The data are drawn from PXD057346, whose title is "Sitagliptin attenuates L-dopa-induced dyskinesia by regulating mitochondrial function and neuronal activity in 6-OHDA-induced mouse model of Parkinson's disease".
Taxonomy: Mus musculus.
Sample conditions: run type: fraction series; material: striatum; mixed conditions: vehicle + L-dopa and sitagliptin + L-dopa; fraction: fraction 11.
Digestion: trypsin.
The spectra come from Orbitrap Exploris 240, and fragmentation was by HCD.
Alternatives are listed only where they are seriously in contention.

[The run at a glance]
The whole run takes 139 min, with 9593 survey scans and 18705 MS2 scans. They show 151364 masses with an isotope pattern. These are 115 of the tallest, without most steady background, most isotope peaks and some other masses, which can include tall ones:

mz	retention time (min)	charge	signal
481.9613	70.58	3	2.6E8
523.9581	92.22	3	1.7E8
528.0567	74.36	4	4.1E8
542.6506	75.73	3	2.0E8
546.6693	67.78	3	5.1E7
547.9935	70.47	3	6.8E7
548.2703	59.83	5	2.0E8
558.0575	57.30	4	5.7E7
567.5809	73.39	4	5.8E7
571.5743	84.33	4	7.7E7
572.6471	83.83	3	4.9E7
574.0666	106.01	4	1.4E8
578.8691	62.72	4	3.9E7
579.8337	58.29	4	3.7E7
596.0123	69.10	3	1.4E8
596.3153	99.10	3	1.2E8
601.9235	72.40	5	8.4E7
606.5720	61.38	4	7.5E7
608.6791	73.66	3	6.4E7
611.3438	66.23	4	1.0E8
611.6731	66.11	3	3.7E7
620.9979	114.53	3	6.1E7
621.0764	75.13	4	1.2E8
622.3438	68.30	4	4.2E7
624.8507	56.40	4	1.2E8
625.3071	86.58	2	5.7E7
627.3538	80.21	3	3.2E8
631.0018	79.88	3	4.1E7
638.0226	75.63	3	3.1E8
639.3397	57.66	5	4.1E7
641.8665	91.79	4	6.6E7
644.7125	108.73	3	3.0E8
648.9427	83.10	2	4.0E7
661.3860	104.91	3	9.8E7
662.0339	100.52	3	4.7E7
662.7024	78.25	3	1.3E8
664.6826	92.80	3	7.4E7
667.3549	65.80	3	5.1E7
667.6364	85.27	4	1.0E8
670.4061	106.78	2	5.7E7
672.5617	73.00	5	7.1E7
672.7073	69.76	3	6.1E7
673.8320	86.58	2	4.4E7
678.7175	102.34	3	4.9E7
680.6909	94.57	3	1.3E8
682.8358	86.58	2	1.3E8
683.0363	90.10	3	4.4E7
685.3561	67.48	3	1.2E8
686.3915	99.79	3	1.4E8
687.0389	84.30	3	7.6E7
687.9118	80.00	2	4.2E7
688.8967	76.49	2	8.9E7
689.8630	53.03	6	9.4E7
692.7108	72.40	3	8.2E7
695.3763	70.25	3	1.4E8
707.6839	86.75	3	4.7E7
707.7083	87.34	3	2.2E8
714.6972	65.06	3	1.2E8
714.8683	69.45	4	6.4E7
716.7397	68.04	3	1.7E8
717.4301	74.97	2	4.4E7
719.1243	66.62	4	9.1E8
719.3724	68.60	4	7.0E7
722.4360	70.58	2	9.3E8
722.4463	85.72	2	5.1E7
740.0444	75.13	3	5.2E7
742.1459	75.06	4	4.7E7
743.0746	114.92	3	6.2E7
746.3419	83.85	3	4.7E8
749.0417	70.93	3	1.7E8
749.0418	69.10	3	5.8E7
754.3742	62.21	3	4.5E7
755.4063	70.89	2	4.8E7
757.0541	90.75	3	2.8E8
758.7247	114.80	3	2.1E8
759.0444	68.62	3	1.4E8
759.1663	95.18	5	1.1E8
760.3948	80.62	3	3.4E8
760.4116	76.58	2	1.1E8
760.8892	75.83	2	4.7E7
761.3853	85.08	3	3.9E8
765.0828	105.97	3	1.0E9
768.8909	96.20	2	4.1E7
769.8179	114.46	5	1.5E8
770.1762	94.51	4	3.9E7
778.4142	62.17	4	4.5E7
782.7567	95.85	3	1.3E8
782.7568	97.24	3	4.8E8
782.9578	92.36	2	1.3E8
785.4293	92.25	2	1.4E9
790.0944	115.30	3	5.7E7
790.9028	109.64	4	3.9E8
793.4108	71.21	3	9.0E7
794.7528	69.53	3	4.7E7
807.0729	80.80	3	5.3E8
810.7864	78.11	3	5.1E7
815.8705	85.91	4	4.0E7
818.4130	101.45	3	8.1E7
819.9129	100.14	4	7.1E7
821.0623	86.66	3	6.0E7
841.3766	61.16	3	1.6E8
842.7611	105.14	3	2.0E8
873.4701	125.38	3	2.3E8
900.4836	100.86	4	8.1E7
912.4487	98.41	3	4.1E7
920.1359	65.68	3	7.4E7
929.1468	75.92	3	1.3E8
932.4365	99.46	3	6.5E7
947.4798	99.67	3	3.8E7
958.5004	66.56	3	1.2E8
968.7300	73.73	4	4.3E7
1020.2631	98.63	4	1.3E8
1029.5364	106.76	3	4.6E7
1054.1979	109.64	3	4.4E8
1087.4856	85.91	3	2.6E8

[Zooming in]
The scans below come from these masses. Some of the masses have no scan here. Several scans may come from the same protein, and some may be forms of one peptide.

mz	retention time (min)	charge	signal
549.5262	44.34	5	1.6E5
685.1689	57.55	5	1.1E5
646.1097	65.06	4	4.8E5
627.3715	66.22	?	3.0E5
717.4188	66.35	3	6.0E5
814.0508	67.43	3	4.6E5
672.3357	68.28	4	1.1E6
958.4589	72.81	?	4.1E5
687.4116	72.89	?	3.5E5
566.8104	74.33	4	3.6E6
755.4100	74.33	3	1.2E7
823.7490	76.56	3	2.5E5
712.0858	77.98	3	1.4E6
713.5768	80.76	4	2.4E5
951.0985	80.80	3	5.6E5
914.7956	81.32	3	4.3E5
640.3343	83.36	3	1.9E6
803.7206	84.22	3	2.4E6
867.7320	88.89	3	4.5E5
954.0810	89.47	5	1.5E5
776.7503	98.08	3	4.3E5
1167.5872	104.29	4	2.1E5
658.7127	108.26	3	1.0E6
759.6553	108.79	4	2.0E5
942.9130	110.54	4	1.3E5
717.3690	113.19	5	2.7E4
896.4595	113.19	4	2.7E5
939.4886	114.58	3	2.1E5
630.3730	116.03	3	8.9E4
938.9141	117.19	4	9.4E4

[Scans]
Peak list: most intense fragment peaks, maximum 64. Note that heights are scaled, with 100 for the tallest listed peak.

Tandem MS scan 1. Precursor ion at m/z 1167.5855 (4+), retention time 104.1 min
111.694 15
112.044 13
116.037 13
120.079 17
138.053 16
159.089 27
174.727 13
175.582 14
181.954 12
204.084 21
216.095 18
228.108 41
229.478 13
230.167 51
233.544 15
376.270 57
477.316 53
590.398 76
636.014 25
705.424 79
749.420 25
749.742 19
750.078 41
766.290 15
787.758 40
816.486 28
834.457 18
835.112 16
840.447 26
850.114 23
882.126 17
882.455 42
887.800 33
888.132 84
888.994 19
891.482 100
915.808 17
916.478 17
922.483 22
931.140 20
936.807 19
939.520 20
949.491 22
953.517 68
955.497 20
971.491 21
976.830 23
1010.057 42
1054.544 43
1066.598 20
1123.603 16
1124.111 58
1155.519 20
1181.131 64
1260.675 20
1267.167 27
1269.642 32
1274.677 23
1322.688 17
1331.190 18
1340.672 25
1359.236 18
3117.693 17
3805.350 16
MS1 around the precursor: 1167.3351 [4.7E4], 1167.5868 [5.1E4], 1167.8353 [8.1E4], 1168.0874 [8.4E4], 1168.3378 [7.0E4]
Interpreted peaks: y6 (891.482); b16+++ M+1 (888.132); y4 (705.424); y3 (590.398); b10++ (953.517); b14++ (1181.131); b13++ (1124.111); y1 (376.270); y2 (477.316); tag ion (230.167); y7 (1054.544); b11++ (1010.057); b13+++ M+1 (750.078); b14+++ (787.758); b16+++ (887.800); y9 (1269.642); b3 (816.486); Imm-W (159.089); b10+++ (636.014); y10 (1340.672); b12++ (1066.598); b13+++ (749.742); b17+++ (936.807); b9++ (888.994); int. SQ (216.095); b16++ (1331.190); y5 (834.457); b16-NH3++ (1322.688); Imm-F (120.079)
Proposed peptide: (tmt)-NK(tmt)DEMLTK(tmt)EEILDNWNM(ox)FVGSQATNYGEDLTK(tmt) at M+1 95%

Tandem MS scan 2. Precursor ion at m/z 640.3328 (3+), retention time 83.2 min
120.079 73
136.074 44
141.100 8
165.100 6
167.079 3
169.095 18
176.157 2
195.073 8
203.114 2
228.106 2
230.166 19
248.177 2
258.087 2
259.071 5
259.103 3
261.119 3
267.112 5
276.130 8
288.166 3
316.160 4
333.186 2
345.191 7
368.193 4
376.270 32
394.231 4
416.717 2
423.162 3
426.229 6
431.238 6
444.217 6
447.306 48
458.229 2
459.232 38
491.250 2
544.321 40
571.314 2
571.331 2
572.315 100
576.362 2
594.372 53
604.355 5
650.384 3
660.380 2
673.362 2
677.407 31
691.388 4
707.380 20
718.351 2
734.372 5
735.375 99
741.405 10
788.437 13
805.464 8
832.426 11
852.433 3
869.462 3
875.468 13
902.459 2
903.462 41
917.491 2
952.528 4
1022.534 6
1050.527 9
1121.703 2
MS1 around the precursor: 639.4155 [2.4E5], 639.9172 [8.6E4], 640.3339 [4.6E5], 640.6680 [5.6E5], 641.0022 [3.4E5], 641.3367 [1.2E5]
Interpreted peaks: b3 (572.315); b4 (735.375); Imm-F (120.079); y3 (594.372); y2 (447.306); Imm-Y (136.074); b6 (903.462); a3 (544.321); b2 (459.232); y1 (376.270); y4-CH4SO (677.407); a4 (707.380); tag ion (230.166); int. PA (169.095); a6 (875.468); b5 (832.426); y4 (741.405); b7 (1050.527); int. PA-CO (141.100); y5-CH4SO (805.464); int. FQ (276.130); b1 (345.191); int. PAFQ (444.217); a2 (431.238); a7 (1022.534); int. PAF (316.160); y6-CH4SO (952.528); y5-NH3 (852.433); y5 (869.462); int. YP (261.119); int. FQM(ox) (423.162); y3-H2O (576.362); b4-NH3 (718.351)
Proposed peptide: (tmt)-DNIYPAFQM(ox)FAK(tmt) 99%

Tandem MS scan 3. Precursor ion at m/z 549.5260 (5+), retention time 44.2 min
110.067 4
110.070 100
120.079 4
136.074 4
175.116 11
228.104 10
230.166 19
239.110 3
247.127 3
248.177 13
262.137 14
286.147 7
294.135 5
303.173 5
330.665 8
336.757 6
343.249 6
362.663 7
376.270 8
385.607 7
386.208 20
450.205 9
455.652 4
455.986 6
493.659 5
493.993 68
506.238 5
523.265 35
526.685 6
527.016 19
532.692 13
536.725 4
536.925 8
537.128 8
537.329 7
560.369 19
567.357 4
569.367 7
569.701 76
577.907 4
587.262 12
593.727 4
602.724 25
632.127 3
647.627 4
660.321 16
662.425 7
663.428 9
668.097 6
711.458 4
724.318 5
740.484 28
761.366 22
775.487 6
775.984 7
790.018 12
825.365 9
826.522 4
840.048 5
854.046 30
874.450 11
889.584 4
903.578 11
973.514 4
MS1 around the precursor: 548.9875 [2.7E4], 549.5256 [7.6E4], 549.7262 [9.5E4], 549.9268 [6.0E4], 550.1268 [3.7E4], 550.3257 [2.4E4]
Interpreted peaks: Imm-H (110.070); b9+++ (569.701); b7+++ (493.993); y4-CH4SO (523.265); b9++ (854.046); b7++ (740.484); b10+++ (602.724); y6-CH4SO (761.366); y3-CH4SO (386.208); tag ion (230.166); b8+++ (527.016); y5-CH4SO (660.321); y4-CH4SO++ (262.137); y4 (587.262); b8++ (790.018); y1 (175.116); b10++ (903.578); y7-CH4SO (874.450); y6 (825.365); y3 (450.205); y5-CH4SO++ (330.665); prec-CH4SO^5 M+1 (536.925); prec-CH4SO^5 M+2 (537.128); y2-NH3 (286.147); b4+++ (385.607); prec-CH4SO^5 M+3 (537.329); y5++ (362.663); b6+++ M+1 (455.986); b1 (343.249); y4++ (294.135); y2 (303.173); y5 (724.318); b4++ (577.907); y8-CH4SO (973.514); b6+++ (455.652); prec-CH4SO^5 (536.725); int. TH (239.110)
Proposed peptide: (tmt)-LK(tmt)PK(tmt)PIDVQVITHHM(ox)QR 99%

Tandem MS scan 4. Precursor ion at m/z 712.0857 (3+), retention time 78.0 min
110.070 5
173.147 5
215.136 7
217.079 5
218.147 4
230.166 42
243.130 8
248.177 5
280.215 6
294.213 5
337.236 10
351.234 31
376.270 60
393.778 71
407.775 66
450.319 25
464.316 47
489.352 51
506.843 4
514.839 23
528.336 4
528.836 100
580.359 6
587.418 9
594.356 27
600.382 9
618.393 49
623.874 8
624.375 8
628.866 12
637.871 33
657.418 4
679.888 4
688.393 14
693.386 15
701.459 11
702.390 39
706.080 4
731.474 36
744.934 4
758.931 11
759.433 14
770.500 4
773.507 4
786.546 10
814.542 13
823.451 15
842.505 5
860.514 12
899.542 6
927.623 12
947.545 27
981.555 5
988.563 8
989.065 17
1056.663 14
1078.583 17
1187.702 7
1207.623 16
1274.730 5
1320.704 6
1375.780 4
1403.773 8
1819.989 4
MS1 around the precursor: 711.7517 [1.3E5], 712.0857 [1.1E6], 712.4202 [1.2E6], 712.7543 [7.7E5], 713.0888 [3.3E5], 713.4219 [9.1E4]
Interpreted peaks: b5++ (528.836); b3++ (407.775); y1 (376.270); y2 (489.352); y3 (618.393); b4++ (464.316); tag ion (230.166); b8++ (702.390); y4 (731.474); b7++ (637.871); b2++ (351.234); b6++ (594.356); y6 (947.545); y7 (1078.583); y8 (1207.623); b8-H2O++ (693.386); b10++ (823.451); b5 (1056.663); b9++ M+1 (759.433); b3 (814.542); y5 (860.514); b4 (927.623); b7-H2O++ (628.866); b2 (701.459); b9++ (758.931); a3 (786.546); y3-H2O (600.382); b1 (587.418); int. IE (243.130); b8 (1403.773); b6 (1187.702); int. IE-CO (215.136); y9 (1320.704); int. SE (217.079); b1++ (294.213); b7 (1274.730); y5-H2O (842.505); prec-H2O+++ (706.080); a8 (1375.780)
Proposed peptide: (tmt)-K(tmt)NLIEMSELEIK(tmt) 99%

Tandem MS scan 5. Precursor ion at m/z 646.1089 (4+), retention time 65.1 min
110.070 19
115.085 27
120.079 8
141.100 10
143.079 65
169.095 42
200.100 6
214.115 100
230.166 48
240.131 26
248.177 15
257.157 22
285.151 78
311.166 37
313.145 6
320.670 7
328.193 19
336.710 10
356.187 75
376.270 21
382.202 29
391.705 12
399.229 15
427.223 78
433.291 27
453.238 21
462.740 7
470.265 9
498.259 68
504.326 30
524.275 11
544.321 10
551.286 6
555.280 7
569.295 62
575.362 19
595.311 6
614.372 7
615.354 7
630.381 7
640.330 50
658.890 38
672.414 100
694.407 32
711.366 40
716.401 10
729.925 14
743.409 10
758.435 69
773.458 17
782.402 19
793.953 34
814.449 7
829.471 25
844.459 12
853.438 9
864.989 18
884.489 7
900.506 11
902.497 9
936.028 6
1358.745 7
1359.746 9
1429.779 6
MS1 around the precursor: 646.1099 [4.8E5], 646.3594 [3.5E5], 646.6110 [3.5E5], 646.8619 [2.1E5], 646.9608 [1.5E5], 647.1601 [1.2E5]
Interpreted peaks: y5 (672.414); b3 (214.115); b6 (427.223); b4 (285.151); b5 (356.187); y12++ (758.435); b7 (498.259); b2 (143.079); b8 (569.295); b9 (640.330); tag ion (230.166); int. PA (169.095); b10 (711.366); y9++ (658.890); y13++ (793.953); y10++ (694.407); y3 (504.326); y2 (433.291); a2 (115.085); int. PAA (240.131); y14++ (829.471); a4 (257.157); y1 (376.270); a5 (328.193); b11 (782.402); y4 (575.362); y15++ (864.989); y6 (773.458); a6 (399.229); y11++ (729.925); y16++ (900.506); int. GK(tmt)E (544.321); int. PA-CO (141.100); y5++ (336.710); y7 (902.497); b12 (853.438); a7 (470.265); int. AGK(tmt)E (615.354); y7-H2O (884.489); y8++ (630.381); int. AAG (200.100); b8-H2O (551.286); y17++ (936.028)
Proposed peptide: AAAAAAAAAAAAAAAGAAGK(tmt)ETPAAGK(tmt) 99%

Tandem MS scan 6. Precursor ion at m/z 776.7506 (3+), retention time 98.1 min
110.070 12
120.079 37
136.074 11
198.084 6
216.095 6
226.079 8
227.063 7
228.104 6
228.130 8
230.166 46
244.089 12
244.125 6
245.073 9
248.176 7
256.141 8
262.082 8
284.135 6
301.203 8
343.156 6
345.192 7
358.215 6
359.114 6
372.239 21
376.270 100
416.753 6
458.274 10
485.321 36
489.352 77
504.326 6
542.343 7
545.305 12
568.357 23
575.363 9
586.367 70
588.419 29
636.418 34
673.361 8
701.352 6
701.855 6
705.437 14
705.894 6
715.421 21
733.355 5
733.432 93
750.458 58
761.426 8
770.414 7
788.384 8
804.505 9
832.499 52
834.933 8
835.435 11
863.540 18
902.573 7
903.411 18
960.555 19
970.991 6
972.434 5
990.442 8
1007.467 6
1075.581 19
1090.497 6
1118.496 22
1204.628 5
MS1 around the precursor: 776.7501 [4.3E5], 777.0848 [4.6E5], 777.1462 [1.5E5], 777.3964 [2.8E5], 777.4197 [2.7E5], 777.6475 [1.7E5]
Interpreted peaks: y1 (376.270); b5 (733.432); y2 (489.352); b4 (586.367); y4 (750.458); b6 (832.499); tag ion (230.166); Imm-F (120.079); b3 (485.321); y3 (636.418); b4-H2O (568.357); b5-H2O (715.421); b2 (372.239); b7 (960.555); b8 (1075.581); y5 (863.540); a5 (705.437); int. QD (244.089); a6 (804.505); int. DE (245.073); int. NM(ox) (262.082); b1 (301.203); int. VQ (228.130); int. DE-H2O (227.063); int. QD-CO (216.095); int. VQD (343.156); int. DEN (359.114); b9 (1204.628)
Proposed peptide: (tmt)-AALTFVQDENM(ox)INFIK(tmt) 99%

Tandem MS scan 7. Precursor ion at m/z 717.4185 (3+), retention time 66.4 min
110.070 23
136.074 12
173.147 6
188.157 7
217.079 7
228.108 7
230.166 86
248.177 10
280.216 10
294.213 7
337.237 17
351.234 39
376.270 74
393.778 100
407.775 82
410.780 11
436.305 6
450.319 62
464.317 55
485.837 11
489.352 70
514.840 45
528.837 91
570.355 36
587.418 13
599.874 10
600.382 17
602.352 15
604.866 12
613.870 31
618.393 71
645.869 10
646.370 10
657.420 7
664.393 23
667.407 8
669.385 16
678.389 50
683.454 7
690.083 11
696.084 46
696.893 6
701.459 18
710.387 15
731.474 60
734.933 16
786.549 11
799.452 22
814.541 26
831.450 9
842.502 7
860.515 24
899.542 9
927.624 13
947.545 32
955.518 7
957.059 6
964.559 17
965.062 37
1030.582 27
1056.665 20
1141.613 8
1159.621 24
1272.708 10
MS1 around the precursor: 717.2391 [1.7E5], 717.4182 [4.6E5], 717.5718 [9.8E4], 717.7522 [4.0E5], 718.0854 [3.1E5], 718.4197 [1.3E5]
Against scan 4, this peptide measures about 16.00 Da heavier. Recurring here: that scan's b5, b5++, y1, y2, y3, y4, y5 and y6. Moved by the same mass, divided by the ion's charge: scan 4's b6++ to 602.352, b7++ to 645.869, b8++ to 710.387, b10++ to 831.450.
Interpreted peaks: b5++ (528.837); tag ion (230.166); b3++ (407.775); y1 (376.270); y3 (618.393); y2 (489.352); y4 (731.474); b4++ (464.317); prec-CH4SO+++ (696.084); b2++ (351.234); y6 (947.545); y7-CH4SO (1030.582); b3 (814.541); y8-CH4SO (1159.621); y5 (860.515); b5 (1056.665); b2 (701.459); y3-H2O (600.382); b6++ (602.352); b8++ (710.387); b1 (587.418); b4 (927.624); a3 (786.549); b7++ M+1 (646.370); b7-H2O (1272.708); b7++ (645.869); b10++ (831.450); b1++ (294.213); int. SE (217.079); b2-H2O (683.454); y5-H2O (842.502)
Proposed peptide: (tmt)-K(tmt)NLIEM(ox)SELEIK(tmt) 99%

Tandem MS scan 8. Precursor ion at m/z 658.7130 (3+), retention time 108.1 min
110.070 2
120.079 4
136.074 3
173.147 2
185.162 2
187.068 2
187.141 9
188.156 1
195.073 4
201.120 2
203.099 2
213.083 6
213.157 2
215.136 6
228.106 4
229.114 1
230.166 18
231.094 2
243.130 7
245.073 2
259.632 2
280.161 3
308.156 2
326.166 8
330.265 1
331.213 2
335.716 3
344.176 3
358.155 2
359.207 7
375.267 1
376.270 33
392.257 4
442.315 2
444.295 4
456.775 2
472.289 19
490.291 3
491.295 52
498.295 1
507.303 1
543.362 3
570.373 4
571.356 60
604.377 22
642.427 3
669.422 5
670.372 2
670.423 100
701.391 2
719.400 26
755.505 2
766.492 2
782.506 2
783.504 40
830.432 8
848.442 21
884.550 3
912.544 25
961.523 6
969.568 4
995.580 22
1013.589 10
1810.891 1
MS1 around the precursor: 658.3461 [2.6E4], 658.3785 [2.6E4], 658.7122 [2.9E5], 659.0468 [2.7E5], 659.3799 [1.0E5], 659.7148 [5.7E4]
Interpreted peaks: b4 (670.423); b3 (571.356); y2 (491.295); b5 (783.504); y1 (376.270); y4 (719.400); b6 (912.544); b7-H2O (995.580); y3 (604.377); y5 (848.442); b2 (472.289); tag ion (230.166); b7 (1013.589); int. TL-CO (187.141); int. LET-H2O (326.166); y5-H2O (830.432); int. LE (243.130); b1 (359.207); y6 (961.523); int. ET-H2O (213.083); int. TL (215.136); a2 (444.295); a3 (543.362); int. LET (344.176); a6 (884.550); a4 (642.427); int. ED (245.073); int. IV-CO (185.162); int. LED (358.155); int. ET-CO (203.099); int. IV (213.157); int. DI-CO (201.120); a5 (755.505); y4-H2O (701.391); int. ET (231.094); a1 (331.213); int. DI (229.114)
Proposed peptide: (tmt)-EIVVLETLEDIDK(tmt) 99%

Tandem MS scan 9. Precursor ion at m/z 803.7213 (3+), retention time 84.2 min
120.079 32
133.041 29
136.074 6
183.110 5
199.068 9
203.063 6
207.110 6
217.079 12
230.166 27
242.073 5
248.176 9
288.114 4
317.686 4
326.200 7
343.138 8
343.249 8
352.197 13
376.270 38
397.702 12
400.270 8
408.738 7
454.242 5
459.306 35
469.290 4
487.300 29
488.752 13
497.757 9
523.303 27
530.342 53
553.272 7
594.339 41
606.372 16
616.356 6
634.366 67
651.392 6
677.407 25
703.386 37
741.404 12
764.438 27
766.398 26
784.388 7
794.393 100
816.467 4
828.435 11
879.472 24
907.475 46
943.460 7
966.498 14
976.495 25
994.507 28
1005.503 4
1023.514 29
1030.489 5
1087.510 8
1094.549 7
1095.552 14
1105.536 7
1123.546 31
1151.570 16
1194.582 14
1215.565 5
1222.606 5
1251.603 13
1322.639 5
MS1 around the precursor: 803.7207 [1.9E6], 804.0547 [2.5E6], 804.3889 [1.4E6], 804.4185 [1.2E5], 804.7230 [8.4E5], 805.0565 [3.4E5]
Interpreted peaks: b5 (794.393); b4 (634.366); y3-CH4SO (530.342); b6 (907.475); y3 (594.339); y1 (376.270); a3 (459.306); Imm-F (120.079); b8 (1123.546); y8-CH4SO (1023.514); Imm-C(cam) (133.041); b3 (487.300); b7 (994.507); y5-CH4SO (764.438); tag ion (230.166); y2 (523.303); a5 (766.398); b7-H2O (976.495); y4-CH4SO (677.407); y10-CH4SO (1151.570); a4 (606.372); b9 (1194.582); a8 (1095.552); y7-CH4SO (966.498); b10 (1251.603); y4 (741.404); int. SE (217.079); y5 (828.435); int. SE-H2O (199.068); y8 (1087.510); b2 (400.270); b1 (343.249); b8-H2O (1105.536); y9-CH4SO (1094.549); y6 (943.460); int. SD (203.063); b4-H2O (616.356); y11-CH4SO (1222.606); b11 (1322.639); y10 (1215.565); y7 (1030.489); b3-H2O (469.290); int. SEA (288.114)
Proposed peptide: (tmt)-LGSFC(cam)LSEAGAGSDSFAM(ox)K(tmt) 99%

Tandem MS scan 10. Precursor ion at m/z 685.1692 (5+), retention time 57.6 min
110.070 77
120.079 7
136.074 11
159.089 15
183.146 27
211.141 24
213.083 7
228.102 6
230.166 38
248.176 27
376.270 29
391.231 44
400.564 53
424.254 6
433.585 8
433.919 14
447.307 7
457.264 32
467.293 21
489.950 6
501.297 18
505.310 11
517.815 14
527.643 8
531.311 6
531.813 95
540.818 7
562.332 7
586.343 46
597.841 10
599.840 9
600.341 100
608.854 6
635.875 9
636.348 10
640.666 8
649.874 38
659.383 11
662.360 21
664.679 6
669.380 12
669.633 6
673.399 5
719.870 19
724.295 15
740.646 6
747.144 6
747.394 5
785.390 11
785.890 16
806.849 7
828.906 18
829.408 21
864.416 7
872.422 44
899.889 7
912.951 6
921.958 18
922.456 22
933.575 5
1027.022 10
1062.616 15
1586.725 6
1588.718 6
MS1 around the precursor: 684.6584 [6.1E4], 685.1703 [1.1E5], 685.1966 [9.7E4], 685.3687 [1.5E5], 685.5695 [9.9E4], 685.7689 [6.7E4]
Interpreted peaks: b6++ (600.341); b5++ (531.813); Imm-H (110.070); b6+++ (400.564); y11++ (872.422); b7++ (649.874); tag ion (230.166); b8+++ (457.264); y1 (376.270); int. PL-CO (183.146); int. PL (211.141); y12++ M+1 (922.456); y10++ M+1 (829.408); b4++ (467.293); y7++ (662.360); y8++ (719.870); y10++ (828.906); y12++ (921.958); y9++ M+1 (785.890); b5 (1062.616); y2 (505.310); y9++ (785.390); y14++ (1027.022); y6++ (597.841); y3 (636.348); b7+++ (433.585); y5++ (540.818); Imm-F (120.079); y12-H2O++ (912.951); b4 (933.575)
Proposed peptide: (tmt)-K(tmt)FAQEHVAPLVSSMDENSK(tmt)MEK(tmt) 98%

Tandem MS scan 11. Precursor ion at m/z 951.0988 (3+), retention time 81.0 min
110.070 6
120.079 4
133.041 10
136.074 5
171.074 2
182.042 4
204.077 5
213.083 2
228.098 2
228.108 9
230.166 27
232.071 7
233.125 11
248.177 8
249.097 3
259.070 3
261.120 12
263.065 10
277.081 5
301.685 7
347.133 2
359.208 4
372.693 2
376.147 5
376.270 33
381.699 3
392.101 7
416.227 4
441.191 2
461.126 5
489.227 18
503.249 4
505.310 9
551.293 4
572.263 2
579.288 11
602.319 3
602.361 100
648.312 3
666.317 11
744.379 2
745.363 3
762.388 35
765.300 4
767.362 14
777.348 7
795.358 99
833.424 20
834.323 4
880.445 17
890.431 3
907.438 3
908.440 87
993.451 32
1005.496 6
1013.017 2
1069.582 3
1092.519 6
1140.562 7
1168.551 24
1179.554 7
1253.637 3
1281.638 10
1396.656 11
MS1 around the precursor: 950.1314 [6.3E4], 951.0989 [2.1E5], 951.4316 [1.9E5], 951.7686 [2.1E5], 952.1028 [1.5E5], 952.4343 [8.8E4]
Interpreted peaks: y3 (602.361); b5 (795.358); b6 (908.440); y4 (762.388); y1 (376.270); y6 (993.451); tag ion (230.166); b8 (1168.551); y5 (833.424); int. PYLD (489.227); a6 (880.445); a5 (767.362); int. PY (261.120); b4 (666.317); b3 (579.288); b10 (1396.656); int. PY-CO (233.125); Imm-C(cam) (133.041); b9 (1281.638); int. DM(ox) (263.065); y2 (505.310); a8 (1140.562); int. C(cam)AC(cam) (392.101); b5-H2O (777.348); int. C(cam)A (232.071); y3++ (301.685); y8 (1179.554); y7 (1092.519); b7 (1005.496); int. M(ox)E (277.081); Imm-Y (136.074); int. C(cam)A-CO (204.077); int. LDM(ox) (376.147); a3 (551.293); b1 (359.208); b2 (416.227); int. PYLDM(ox)E (765.300); b6-H2O (890.431); a9 (1253.637); y4++ (381.699); int. M(ox)E-H2O (259.070); b4-H2O (648.312); y4-NH3 (745.363); int. SVC(cam) (347.133); y4-H2O++ (372.693); y4-H2O (744.379)
Proposed peptide: (tmt)-EGYSELPYLDM(ox)ESVC(cam)AC(cam)PEK(tmt) 99%

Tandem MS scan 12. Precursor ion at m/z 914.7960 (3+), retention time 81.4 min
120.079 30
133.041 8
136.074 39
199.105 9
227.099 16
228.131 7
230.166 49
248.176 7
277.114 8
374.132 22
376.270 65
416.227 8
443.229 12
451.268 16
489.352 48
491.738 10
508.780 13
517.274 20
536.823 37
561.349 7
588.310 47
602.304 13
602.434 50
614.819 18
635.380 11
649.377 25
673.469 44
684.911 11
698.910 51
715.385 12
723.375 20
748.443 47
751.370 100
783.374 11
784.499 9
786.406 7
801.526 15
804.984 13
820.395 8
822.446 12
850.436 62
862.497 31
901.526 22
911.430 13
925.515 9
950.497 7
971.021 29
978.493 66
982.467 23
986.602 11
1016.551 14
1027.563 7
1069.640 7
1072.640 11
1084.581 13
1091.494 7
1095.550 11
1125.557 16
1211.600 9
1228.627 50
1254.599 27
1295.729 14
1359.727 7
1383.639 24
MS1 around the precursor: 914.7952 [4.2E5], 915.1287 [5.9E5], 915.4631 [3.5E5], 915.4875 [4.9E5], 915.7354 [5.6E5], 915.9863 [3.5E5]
Interpreted peaks: b5 (751.370); b7 (978.493); y1 (376.270); b6 (850.436); y3 (602.434); tag ion (230.166); y2 (489.352); b4 (588.310); y4 (673.469); Imm-Y (136.074); Imm-F (120.079); b9 (1254.599); b10 (1383.639); int. PEM(ox) (374.132); b3 (517.274); a5 (723.375); b8 (1125.557); int. EP (227.099); y5 (801.526); y10-CH4SO (1295.729); a6 (822.446); y7 (986.602); y5-NH3 (784.499); int. EP-CO (199.105); int. FE (277.114); int. VQ (228.131); y8-CH4SO (1069.640); y10 (1359.727); a7 (950.497)
Proposed peptide: (tmt)-TGEAYVQFEEPEM(ox)ANQALLK(tmt) 99%
Probable second peptide in the scan: (tmt)-GEWIK(tmt)PGAVVIDC(cam)GINYVPDDTK(tmt)PNGR/4 at m/z 915.23, with b2 (416.227); y4 (443.229); b3 (602.304); b4 (715.385); y6 (901.526); y7 (1016.551); b5 (1072.640); y9 (1228.627)

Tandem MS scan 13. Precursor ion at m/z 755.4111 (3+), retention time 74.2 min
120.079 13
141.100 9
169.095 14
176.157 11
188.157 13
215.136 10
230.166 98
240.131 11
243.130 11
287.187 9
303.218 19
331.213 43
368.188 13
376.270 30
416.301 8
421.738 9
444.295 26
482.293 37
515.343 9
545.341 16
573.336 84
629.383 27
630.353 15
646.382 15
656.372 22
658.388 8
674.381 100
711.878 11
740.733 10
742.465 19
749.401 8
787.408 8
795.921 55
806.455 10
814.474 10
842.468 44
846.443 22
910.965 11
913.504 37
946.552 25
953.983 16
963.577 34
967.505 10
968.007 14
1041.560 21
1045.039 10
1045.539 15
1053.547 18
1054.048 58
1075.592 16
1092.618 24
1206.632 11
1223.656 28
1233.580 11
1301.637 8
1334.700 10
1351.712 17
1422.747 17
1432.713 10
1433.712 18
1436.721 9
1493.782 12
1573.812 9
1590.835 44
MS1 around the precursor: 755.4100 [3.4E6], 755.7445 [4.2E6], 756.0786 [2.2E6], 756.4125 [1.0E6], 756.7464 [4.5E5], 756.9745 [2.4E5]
Interpreted peaks: b4 (674.381); tag ion (230.166); b3 (573.336); y12++ (795.921); y12 (1590.835); b6 (842.468); b1 (331.213); y6++ (482.293); b7 (913.504); y6 (963.577); y1 (376.270); y8 (1223.656); y3-NH3 (629.383); b2 (444.295); y6-NH3 (946.552); y7 (1092.618); b4-H2O (656.372); y13++ (846.443); b8 (1041.560); y4-NH3 (742.465); a1 (303.218); y9 (1351.712); y10 (1422.747); a3 (545.341); y7-NH3 (1075.592); a4 (646.382); int. PA (169.095); y15++ M+1 (968.007); Imm-F (120.079); int. PAAQ (368.188); y11 (1493.782); y8-NH3 (1206.632); int. LE (243.130); y10++ (711.878); int. PAA (240.131); y14++ (910.965); y15++ (967.505); int. LE-CO (215.136); a6 (814.474); y12-NH3 (1573.812); y2-NH3 (515.343); int. PA-CO (141.100); a2 (416.301); prec-H2O+++ (749.401); b10 (1301.637); y12-NH3++ (787.408)
Proposed peptide: (tmt)-TLETPAAQMEGFLNRK(tmt) 99%

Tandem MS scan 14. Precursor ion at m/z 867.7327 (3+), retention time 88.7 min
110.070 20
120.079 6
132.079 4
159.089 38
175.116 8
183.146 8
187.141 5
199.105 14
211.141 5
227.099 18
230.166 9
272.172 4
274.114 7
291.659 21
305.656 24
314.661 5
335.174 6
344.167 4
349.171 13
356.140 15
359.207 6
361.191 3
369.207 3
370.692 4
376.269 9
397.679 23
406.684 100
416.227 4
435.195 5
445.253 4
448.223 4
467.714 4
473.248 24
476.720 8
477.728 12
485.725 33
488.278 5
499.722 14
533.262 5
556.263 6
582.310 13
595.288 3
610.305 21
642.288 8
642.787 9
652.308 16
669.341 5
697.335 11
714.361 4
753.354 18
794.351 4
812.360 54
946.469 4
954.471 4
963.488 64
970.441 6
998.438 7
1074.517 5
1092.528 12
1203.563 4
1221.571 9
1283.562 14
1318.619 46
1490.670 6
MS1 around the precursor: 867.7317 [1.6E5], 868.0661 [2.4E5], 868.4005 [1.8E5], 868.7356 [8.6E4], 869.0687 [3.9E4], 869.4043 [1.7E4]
Interpreted peaks: b6++ (406.684); y8 (963.488); b6 (812.360); y11 (1318.619); Imm-W (159.089); b3 (473.248); b4++ (305.656); b6-H2O++ (397.679); b4 (610.305); Imm-H (110.070); y6 (753.354); int. PE (227.099); y5 (652.308); int. PEE (356.140); b7++ (499.722); int. PE-CO (199.105); b10 (1283.562); a4 (582.310); b5++ (349.171); y9 (1092.528); b5 (697.335); tag ion (230.166); b10++ M+1 (642.787); y10 (1221.571); b10++ (642.288); y1 (175.116); int. PL-CO (183.146); int. SW (274.114); b7 (998.438); y13 (1490.670); b8++ (556.263); Imm-F (120.079); b1 (359.207); a7 (970.441); a5 (669.341); y9-H2O (1074.517); int. PL (211.141); b6-H2O (794.351); y8-NH3 (946.469); a3 (445.253); y3 (448.223); y2-NH3 (344.167); b2 (416.227); y10-H2O (1203.563); y4 (595.288); int. PLTG (369.207); y2 (361.191)
Proposed peptide: (tmt)-EGGHSDWLGDPEEPLTGFSWR 99%

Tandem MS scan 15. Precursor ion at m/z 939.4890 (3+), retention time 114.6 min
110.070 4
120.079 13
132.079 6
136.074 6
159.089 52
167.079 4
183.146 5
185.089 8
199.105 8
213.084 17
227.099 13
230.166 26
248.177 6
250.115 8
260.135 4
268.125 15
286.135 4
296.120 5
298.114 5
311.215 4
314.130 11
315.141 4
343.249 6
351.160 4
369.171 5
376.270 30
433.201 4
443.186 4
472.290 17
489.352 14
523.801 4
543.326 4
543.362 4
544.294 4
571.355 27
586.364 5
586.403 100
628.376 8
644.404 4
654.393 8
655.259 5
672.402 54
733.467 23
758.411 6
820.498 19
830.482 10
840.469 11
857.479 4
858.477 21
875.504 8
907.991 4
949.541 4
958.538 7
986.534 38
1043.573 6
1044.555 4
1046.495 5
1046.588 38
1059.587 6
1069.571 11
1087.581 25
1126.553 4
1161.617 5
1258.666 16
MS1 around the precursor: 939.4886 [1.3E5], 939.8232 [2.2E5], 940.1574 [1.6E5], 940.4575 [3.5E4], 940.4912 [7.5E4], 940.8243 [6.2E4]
Interpreted peaks: y3 (586.403); b4 (672.402); Imm-W (159.089); y7 (1046.588); b6 (986.534); y1 (376.270); b3 (571.355); tag ion (230.166); b7 (1087.581); y4 (733.467); b5 (858.477); y5 (820.498); int. PD (213.084); b2 (472.290); y9 (1258.666); int. TPS-H2O (268.125); y2 (489.352); Imm-F (120.079); int. PE (227.099); b7-H2O (1069.571); b5-H2O (840.469); int. PES (314.130); a5 (830.482); int. PS (185.089); b4-H2O (654.393); int. TP (199.105); a6 (958.538); a7 (1059.587); b1 (343.249); y8 (1161.617); int. PES-H2O (296.120); int. PS-H2O (167.079); int. WQ (315.141); y7++ (523.801); y6 (949.541); a4 (644.404); int. TPS (286.135); a3 (543.362)
Proposed peptide: (tmt)-LEVTWQTPSTWPDPESFPLK(tmt) 99%

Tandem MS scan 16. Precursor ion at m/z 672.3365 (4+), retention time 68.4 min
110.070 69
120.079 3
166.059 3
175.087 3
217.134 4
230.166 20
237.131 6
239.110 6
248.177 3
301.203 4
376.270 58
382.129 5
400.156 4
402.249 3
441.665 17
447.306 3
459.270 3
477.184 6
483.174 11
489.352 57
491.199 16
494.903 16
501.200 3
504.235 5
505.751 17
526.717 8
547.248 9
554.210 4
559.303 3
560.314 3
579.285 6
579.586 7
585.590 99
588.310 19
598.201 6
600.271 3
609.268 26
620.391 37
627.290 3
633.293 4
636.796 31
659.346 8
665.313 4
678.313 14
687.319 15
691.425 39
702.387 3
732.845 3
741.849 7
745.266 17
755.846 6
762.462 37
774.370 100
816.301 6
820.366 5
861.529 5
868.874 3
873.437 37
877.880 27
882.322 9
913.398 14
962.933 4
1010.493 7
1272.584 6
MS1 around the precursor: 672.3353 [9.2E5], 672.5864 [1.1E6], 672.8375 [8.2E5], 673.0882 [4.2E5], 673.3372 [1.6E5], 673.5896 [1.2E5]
Interpreted peaks: b6 (774.370); b14+++ (585.590); Imm-H (110.070); y1 (376.270); y2 (489.352); y4 (691.425); y5 (762.462); y3 (620.391); b7 (873.437); b10++ (636.796); b14++ (877.880); b15+++ (609.268); tag ion (230.166); b4 (588.310); b8++ (505.751); b11++ (687.319); b11-H2O++ (678.313); b15++ (913.398); int. DTHE (483.174); b13+++ (547.248); b5 (659.346); b8 (1010.493); b12++ (755.846); int. VH (237.131); b9++ (579.285); b10 (1272.584); int. TH (239.110); b13++ (820.366); y6 (861.529); int. HED (382.129); b12+++ (504.235); b1 (301.203); int. HFD (400.156); b16++ (962.933); b2 (402.249); a4 (560.314); Imm-F (120.079); int. HFDT (501.200); b3 (459.270); b14-H2O++ (868.874)
Proposed peptide: (tmt)-ATGEADVHFDTHEDAVAAMLK(tmt) 99%

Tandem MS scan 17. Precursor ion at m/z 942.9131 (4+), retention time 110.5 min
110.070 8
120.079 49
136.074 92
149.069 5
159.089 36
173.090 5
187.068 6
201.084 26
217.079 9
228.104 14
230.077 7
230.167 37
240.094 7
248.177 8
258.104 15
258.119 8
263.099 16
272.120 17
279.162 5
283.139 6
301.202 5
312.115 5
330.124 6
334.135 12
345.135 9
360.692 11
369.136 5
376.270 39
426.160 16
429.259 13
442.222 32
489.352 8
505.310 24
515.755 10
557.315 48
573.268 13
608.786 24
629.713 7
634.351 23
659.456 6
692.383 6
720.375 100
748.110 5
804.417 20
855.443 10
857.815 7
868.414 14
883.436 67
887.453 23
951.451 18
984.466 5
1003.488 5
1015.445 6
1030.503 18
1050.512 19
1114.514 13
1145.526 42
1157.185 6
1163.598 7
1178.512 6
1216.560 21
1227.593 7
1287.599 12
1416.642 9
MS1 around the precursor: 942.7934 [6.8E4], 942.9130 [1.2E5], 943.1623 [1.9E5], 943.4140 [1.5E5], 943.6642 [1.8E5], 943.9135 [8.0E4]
Interpreted peaks: b4 (720.375); Imm-Y (136.074); b5 (883.436); Imm-F (120.079); b3 (557.315); b7 (1145.526); y1 (376.270); tag ion (230.167); Imm-W (159.089); int. AE (201.084); y2 (505.310); y3 (634.351); b8 (1216.560); y5-CH4SO (804.417); b6 (1030.503); y6-CH4SO (951.451); int. AAE (272.120); int. FD (263.099); int. YFD (426.160); int. EQ (258.104); y5 (868.414); b2 (429.259); y7-CH4SO (1114.514); int. FDA (334.135); b9 (1287.599); a5 (855.443); int. SEQ (345.135); int. SE (217.079); b10 (1416.642); int. AW (258.119); y8-CH4SO (1227.593); int. EQ-H2O (240.094); int. EAE (330.124); y7 (1178.512); y6 (1015.445); a4 (692.383); int. DA (187.068); b1 (301.202); int. AE-CO (173.090); int. EAE-H2O (312.115)
Proposed peptide: (tmt)-AQQYYFDAAEAEAWMSEQELYM(ox)M(ox)SEEK(tmt) 98%

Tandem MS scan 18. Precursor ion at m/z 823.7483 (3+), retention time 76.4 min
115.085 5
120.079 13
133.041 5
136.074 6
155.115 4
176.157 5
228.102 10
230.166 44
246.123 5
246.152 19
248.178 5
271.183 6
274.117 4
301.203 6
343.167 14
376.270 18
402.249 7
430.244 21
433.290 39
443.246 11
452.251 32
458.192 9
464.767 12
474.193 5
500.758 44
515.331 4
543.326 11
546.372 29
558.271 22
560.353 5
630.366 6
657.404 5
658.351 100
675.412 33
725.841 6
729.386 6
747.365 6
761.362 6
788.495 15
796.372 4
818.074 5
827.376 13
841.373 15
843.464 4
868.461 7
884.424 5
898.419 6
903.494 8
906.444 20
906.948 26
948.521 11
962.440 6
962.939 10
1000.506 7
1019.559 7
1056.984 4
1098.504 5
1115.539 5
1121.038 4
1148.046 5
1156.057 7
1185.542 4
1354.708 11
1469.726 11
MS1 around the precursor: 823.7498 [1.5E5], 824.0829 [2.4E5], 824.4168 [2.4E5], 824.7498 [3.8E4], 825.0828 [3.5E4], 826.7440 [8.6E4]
Interpreted peaks: b4 (658.351); b7++ (500.758); tag ion (230.166); y2 (433.290); y4 (675.412); y3 (546.372); y14++ M+1 (906.948); b8++ (558.271); b2 (430.244); y14++ (906.444); y1 (376.270); b13++ (841.373); y5 (788.495); int. DAR (343.167); Imm-F (120.079); y6 (948.521); y10 (1354.708); b6++ (443.246); b3 (543.326); y11 (1469.726); b15++ M+1 (962.939); int. DARN(deam) (458.192); b6-NH3 (868.461); y7 (1019.559); b7 (1000.506); a2 (402.249); b1 (301.203); b12++ (761.362); b15++ (962.440); b5 (729.386); b11++ (725.841); prec-NH3+++ (818.074); Imm-C(cam) (133.041); b8-NH3 (1098.504); int. C(cam)I-CO (246.123); int. AC(cam)IE (474.193); b8 (1115.539); y4-H2O (657.404); a3 (515.331); b9-NH3 (1185.542); int. C(cam)I (274.117)
Proposed peptide: (tmt)-AEIDARN(deam)DSFTAC(cam)IELGK(tmt) 99%

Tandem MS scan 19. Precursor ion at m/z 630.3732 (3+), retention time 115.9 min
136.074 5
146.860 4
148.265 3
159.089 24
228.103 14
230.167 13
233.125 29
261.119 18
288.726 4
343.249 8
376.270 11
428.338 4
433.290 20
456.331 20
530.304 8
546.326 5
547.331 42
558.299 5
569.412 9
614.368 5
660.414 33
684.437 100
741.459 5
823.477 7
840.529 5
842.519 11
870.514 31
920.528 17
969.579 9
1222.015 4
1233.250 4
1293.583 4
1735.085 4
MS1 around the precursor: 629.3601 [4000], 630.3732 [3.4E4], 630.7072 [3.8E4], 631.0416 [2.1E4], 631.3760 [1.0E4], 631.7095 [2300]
Interpreted peaks: b4 (684.437); y3 (547.331); y4 (660.414); b5 (870.514); int. PY-CO (233.125); Imm-W (159.089); y2 (433.290); b2 (456.331); int. PY (261.119); y6 (920.528); tag ion (230.167); a5 (842.519); y1 (376.270); b6 (969.579); b3 (569.412); b1 (343.249); y3-NH3 (530.304); y5 (823.477); Imm-Y (136.074); a2 (428.338)
Proposed peptide: (tmt)-LILDWVPYINGK(tmt) 99%

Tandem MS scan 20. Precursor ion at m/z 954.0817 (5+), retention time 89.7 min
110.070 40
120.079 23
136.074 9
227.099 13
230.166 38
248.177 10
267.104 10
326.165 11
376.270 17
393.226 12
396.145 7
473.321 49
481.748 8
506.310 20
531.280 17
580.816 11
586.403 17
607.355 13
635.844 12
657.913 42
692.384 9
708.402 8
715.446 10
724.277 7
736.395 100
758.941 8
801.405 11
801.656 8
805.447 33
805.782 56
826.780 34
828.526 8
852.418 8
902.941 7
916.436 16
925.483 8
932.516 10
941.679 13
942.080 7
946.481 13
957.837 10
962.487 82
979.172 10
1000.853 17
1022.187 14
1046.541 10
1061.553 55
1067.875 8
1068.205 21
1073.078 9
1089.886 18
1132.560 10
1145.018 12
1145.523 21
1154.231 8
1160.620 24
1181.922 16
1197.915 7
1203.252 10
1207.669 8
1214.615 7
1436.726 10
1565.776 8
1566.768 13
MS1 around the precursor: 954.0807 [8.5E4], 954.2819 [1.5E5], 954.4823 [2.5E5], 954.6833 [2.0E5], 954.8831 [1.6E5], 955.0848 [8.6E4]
Interpreted peaks: b4 (736.395); b6 (962.487); b7 (1061.553); y2 (473.321); y7++ (657.913); Imm-H (110.070); tag ion (230.166); y17+++ (826.780); b8 (1160.620); Imm-F (120.079); y23+++ M+1 (1068.205); b17++ M+1 (1145.523); b2 (506.310); y3 (586.403); y1 (376.270); b13++ (916.436); y22+++ (1022.187); int. EP (227.099); b3 (607.355); b11 M+1 (1566.768); b1 (393.226); b17++ (1145.018); int. PEV (326.165); y4 (715.446); y12++ (932.516); y21+++ (979.172); b10 (1436.726); int. EH (267.104); Imm-Y (136.074); y5 (828.526); y23+++ (1067.875); y9++ (758.941); b11 (1565.776); a4 (708.402); int. EEH (396.145)
Proposed peptide: (tmt)-YITEPEVVFEEHEVNEDIRPM(ox)TAFESDK(tmt)EIELPK(tmt) 99%

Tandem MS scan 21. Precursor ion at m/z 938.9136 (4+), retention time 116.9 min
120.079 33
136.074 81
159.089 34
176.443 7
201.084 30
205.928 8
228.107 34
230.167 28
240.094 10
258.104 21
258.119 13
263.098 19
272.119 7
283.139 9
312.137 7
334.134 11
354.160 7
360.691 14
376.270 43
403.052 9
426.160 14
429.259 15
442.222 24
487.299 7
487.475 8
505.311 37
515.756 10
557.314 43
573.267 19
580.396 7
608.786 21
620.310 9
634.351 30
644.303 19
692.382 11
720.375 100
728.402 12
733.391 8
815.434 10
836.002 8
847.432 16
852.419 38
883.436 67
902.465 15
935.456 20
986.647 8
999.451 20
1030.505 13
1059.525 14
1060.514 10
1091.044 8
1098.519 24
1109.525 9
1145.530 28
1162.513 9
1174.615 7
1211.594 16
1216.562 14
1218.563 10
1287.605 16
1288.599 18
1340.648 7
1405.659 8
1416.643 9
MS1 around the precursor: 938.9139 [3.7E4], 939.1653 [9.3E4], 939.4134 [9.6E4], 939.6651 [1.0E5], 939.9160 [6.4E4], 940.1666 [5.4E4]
Compared with scan 17, this peptide measures about 16.00 Da lighter. Shared peaks include scan 17's b6, b7, b8, b9, b10, y1, y2 and y3. Moved by the same mass: that scan's y5 to 852.419, y6 to 999.451, y7 to 1162.513.
Interpreted peaks: b4 (720.375); Imm-Y (136.074); b5 (883.436); y1 (376.270); b3 (557.314); y5 (852.419); y2 (505.311); Imm-W (159.089); Imm-F (120.079); int. AE (201.084); y3 (634.351); tag ion (230.167); b7 (1145.530); y7-CH4SO (1098.519); int. EQ (258.104); y6-CH4SO (935.456); y6 (999.451); int. FD (263.098); b9 M+1 (1288.599); b9 (1287.605); y8-CH4SO (1211.594); b2 (429.259); b8 (1216.562); int. YFD (426.160); b6 (1030.505); int. AW (258.119); a4 (692.382); int. FDA (334.134); int. EQ-H2O (240.094); y7 (1162.513); b10 (1416.643); y2-H2O (487.299); int. AAE (272.119)
Proposed peptide: (tmt)-AQQYYFDAAEAEAWMSEQELYM(ox)MSEEK(tmt) 95%

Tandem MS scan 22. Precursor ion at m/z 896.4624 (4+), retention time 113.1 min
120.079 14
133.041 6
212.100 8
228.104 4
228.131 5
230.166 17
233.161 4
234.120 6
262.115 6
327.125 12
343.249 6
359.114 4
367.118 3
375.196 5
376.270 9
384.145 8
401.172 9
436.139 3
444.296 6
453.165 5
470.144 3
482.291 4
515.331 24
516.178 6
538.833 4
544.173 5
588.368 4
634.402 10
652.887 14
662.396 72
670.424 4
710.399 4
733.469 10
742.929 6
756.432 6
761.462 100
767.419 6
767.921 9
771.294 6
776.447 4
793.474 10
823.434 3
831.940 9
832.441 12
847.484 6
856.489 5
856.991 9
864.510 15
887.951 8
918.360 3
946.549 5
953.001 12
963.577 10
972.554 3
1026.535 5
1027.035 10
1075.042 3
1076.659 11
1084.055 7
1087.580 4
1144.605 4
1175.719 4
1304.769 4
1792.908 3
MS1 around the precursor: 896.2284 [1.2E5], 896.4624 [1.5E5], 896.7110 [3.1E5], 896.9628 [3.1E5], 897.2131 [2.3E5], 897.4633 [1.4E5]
Interpreted peaks: b5 (761.462); b4 (662.396); b3 (515.331); tag ion (230.166); y6 (864.510); Imm-F (120.079); y10++ (652.887); y15++ (953.001); y13++ M+1 (832.441); int. PND (327.125); y8 (1076.659); y5 (793.474); a5 (733.469); y16++ M+1 (1027.035); a4 (634.402); y7 (963.577); y1 (376.270); y12++ M+1 (767.921); y13++ (831.940); int. PN (212.100); int. PNDG (384.145); y14-NH3++ (887.951); y12++ (767.419); Imm-C(cam) (133.041); b2 (444.296); int. NF-CO (234.120); y6-NH3 (847.484); int. NF (262.115); b1 (343.249); int. LNF (375.196); int. PNDGC(cam) (544.173); y16++ (1026.535); int. LN (228.131); y7-NH3 (946.549); b9 (1144.605); b8 (1087.580); y11++ (710.399); y5-NH3 (776.447); y9++ (588.368); y8++ (538.833); y7++ (482.291); y9 (1175.719); y10 (1304.769); int. END (359.114); y17-NH3++ (1075.042); y13-NH3++ (823.434); b7 (972.554)
Proposed peptide: (tmt)-ITAFVPNDGC(cam)LNFIEENDEVLVAGFGRK(tmt) 99%

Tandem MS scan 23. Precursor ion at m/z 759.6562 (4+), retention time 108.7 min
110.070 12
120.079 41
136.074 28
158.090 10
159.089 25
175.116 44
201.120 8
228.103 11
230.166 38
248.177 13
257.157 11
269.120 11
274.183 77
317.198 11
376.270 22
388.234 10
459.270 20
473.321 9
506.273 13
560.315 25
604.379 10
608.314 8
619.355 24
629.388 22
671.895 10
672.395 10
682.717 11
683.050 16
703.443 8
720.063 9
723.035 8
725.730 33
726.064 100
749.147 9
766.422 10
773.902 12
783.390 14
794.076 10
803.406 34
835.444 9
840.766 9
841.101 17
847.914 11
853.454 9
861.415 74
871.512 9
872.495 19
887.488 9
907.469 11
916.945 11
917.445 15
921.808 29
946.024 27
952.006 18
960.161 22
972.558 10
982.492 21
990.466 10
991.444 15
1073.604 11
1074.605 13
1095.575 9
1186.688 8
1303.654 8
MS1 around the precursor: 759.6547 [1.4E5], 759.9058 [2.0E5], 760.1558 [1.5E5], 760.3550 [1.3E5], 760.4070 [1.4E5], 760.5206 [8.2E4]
Interpreted peaks: y2 (274.183); b6 (861.415); y1 (175.116); Imm-F (120.079); tag ion (230.166); y18+++ (725.730); Imm-W (159.089); b4 (560.315); y5 (629.388); b3 (459.270); b20+++ M+1 (841.101); y17+++ M+1 (683.050); b14-NH3++ M+1 (917.445); y9 M+1 (1074.605); b14-NH3++ (916.945); y9 (1073.604); y2-NH3 (257.157); b1 (317.198); y17+++ (682.717); b2 (388.234); b7 (990.466); y1-NH3 (158.090); y11++ M+1 (672.395); y8 (972.558); y11++ (671.895); y7 (871.512); b20+++ (840.766); y10 (1186.688)
Proposed peptide: (tmt)-SAATWDERFSALERLTTLELLEVR 99%

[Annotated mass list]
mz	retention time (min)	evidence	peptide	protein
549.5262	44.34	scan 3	(tmt)-LK(tmt)PK(tmt)PIDVQVITHHM(ox)QR	Actr3
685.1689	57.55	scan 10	(tmt)-K(tmt)FAQEHVAPLVSSMDENSK(tmt)MEK(tmt)	Acadsb
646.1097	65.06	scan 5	AAAAAAAAAAAAAAAGAAGK(tmt)ETPAAGK(tmt)	Slc12a2
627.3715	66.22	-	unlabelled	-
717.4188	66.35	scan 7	(tmt)-K(tmt)NLIEM(ox)SELEIK(tmt)	Snx5
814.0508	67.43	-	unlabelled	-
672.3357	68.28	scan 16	(tmt)-ATGEADVHFDTHEDAVAAMLK(tmt)	Grsf1
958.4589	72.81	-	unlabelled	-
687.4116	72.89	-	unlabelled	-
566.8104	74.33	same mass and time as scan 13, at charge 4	(tmt)-TLETPAAQMEGFLNRK(tmt)	Sptbn1
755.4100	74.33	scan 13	(tmt)-TLETPAAQMEGFLNRK(tmt)	Sptbn1
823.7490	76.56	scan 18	(tmt)-AEIDARN(deam)DSFTAC(cam)IELGK(tmt)	Sptbn1
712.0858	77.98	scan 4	(tmt)-K(tmt)NLIEMSELEIK(tmt)	Snx5
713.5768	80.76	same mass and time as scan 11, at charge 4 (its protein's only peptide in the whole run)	(tmt)-EGYSELPYLDM(ox)ESVC(cam)AC(cam)PEK(tmt)	Sars2 (rests on one peptide)
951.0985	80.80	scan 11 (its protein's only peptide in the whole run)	(tmt)-EGYSELPYLDM(ox)ESVC(cam)AC(cam)PEK(tmt)	Sars2 (rests on one peptide)
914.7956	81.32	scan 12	(tmt)-TGEAYVQFEEPEM(ox)ANQALLK(tmt)	Grsf1
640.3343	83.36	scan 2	(tmt)-DNIYPAFQM(ox)FAK(tmt)	Slc12a2
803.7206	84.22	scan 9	(tmt)-LGSFC(cam)LSEAGAGSDSFAM(ox)K(tmt)	Acadsb
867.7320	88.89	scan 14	(tmt)-EGGHSDWLGDPEEPLTGFSWR	Atl3
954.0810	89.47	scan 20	(tmt)-YITEPEVVFEEHEVNEDIRPM(ox)TAFESDK(tmt)EIELPK(tmt)	Grsf1
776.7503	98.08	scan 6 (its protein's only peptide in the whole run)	(tmt)-AALTFVQDENM(ox)INFIK(tmt)	Ttc39b (rests on one peptide)
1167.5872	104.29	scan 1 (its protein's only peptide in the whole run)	(tmt)-NK(tmt)DEMLTK(tmt)EEILDNWNM(ox)FVGSQATNYGEDLTK(tmt) at M+1	Rcn1 (rests on one peptide)
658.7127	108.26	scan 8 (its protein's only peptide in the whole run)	(tmt)-EIVVLETLEDIDK(tmt)	Rcn1 (rests on one peptide)
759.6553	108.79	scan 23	(tmt)-SAATWDERFSALERLTTLELLEVR	Sptbn1
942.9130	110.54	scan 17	(tmt)-AQQYYFDAAEAEAWMSEQELYM(ox)M(ox)SEEK(tmt)	Sptbn1
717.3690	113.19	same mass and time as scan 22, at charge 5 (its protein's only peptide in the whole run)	(tmt)-ITAFVPNDGC(cam)LNFIEENDEVLVAGFGRK(tmt)	Rps23 (rests on one peptide)
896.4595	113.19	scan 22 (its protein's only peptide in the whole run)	(tmt)-ITAFVPNDGC(cam)LNFIEENDEVLVAGFGRK(tmt)	Rps23 (rests on one peptide)
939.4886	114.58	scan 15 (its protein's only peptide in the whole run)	(tmt)-LEVTWQTPSTWPDPESFPLK(tmt)	Cntfr (rests on one peptide)
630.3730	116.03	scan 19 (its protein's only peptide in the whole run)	(tmt)-LILDWVPYINGK(tmt)	Uqcr11 (rests on one peptide)
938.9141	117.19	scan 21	(tmt)-AQQYYFDAAEAEAWMSEQELYM(ox)MSEEK(tmt)	Sptbn1

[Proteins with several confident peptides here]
- Scans 1 and 8: 2 peptides of Reticulocalbin-1 (Rcn1, Q05186). These scans cover residues 199-211 and 289-320 of its 325 residues.
- Scans 2 and 5: 2 peptides of Solute carrier family 12 member 2 (Slc12a2, P55012). These scans cover residues 90-116 and 625-636 of its 1205 residues.
- Scans 9 and 10: 2 peptides of Short/branched chain specific acyl-CoA dehydrogenase, mitochondrial (Acadsb, Q9DBL1). These scans cover residues 70-91 and 171-189 of its 432 residues.
- Scans 12, 16 and 20: 3 peptides of G-rich sequence factor 1 (Grsf1, Q8C5Q4). These scans cover residues 289-308, 348-381 and 438-458 of its 479 residues.
- Scans 13, 17, 18, 21 and 23: 4 peptides of Spectrin beta chain, non-erythrocytic 1 (Sptbn1, Q62261). These scans cover residues 1594-1620, 1958-1975, 2065-2088 and 2191-2206 of its 2363 residues.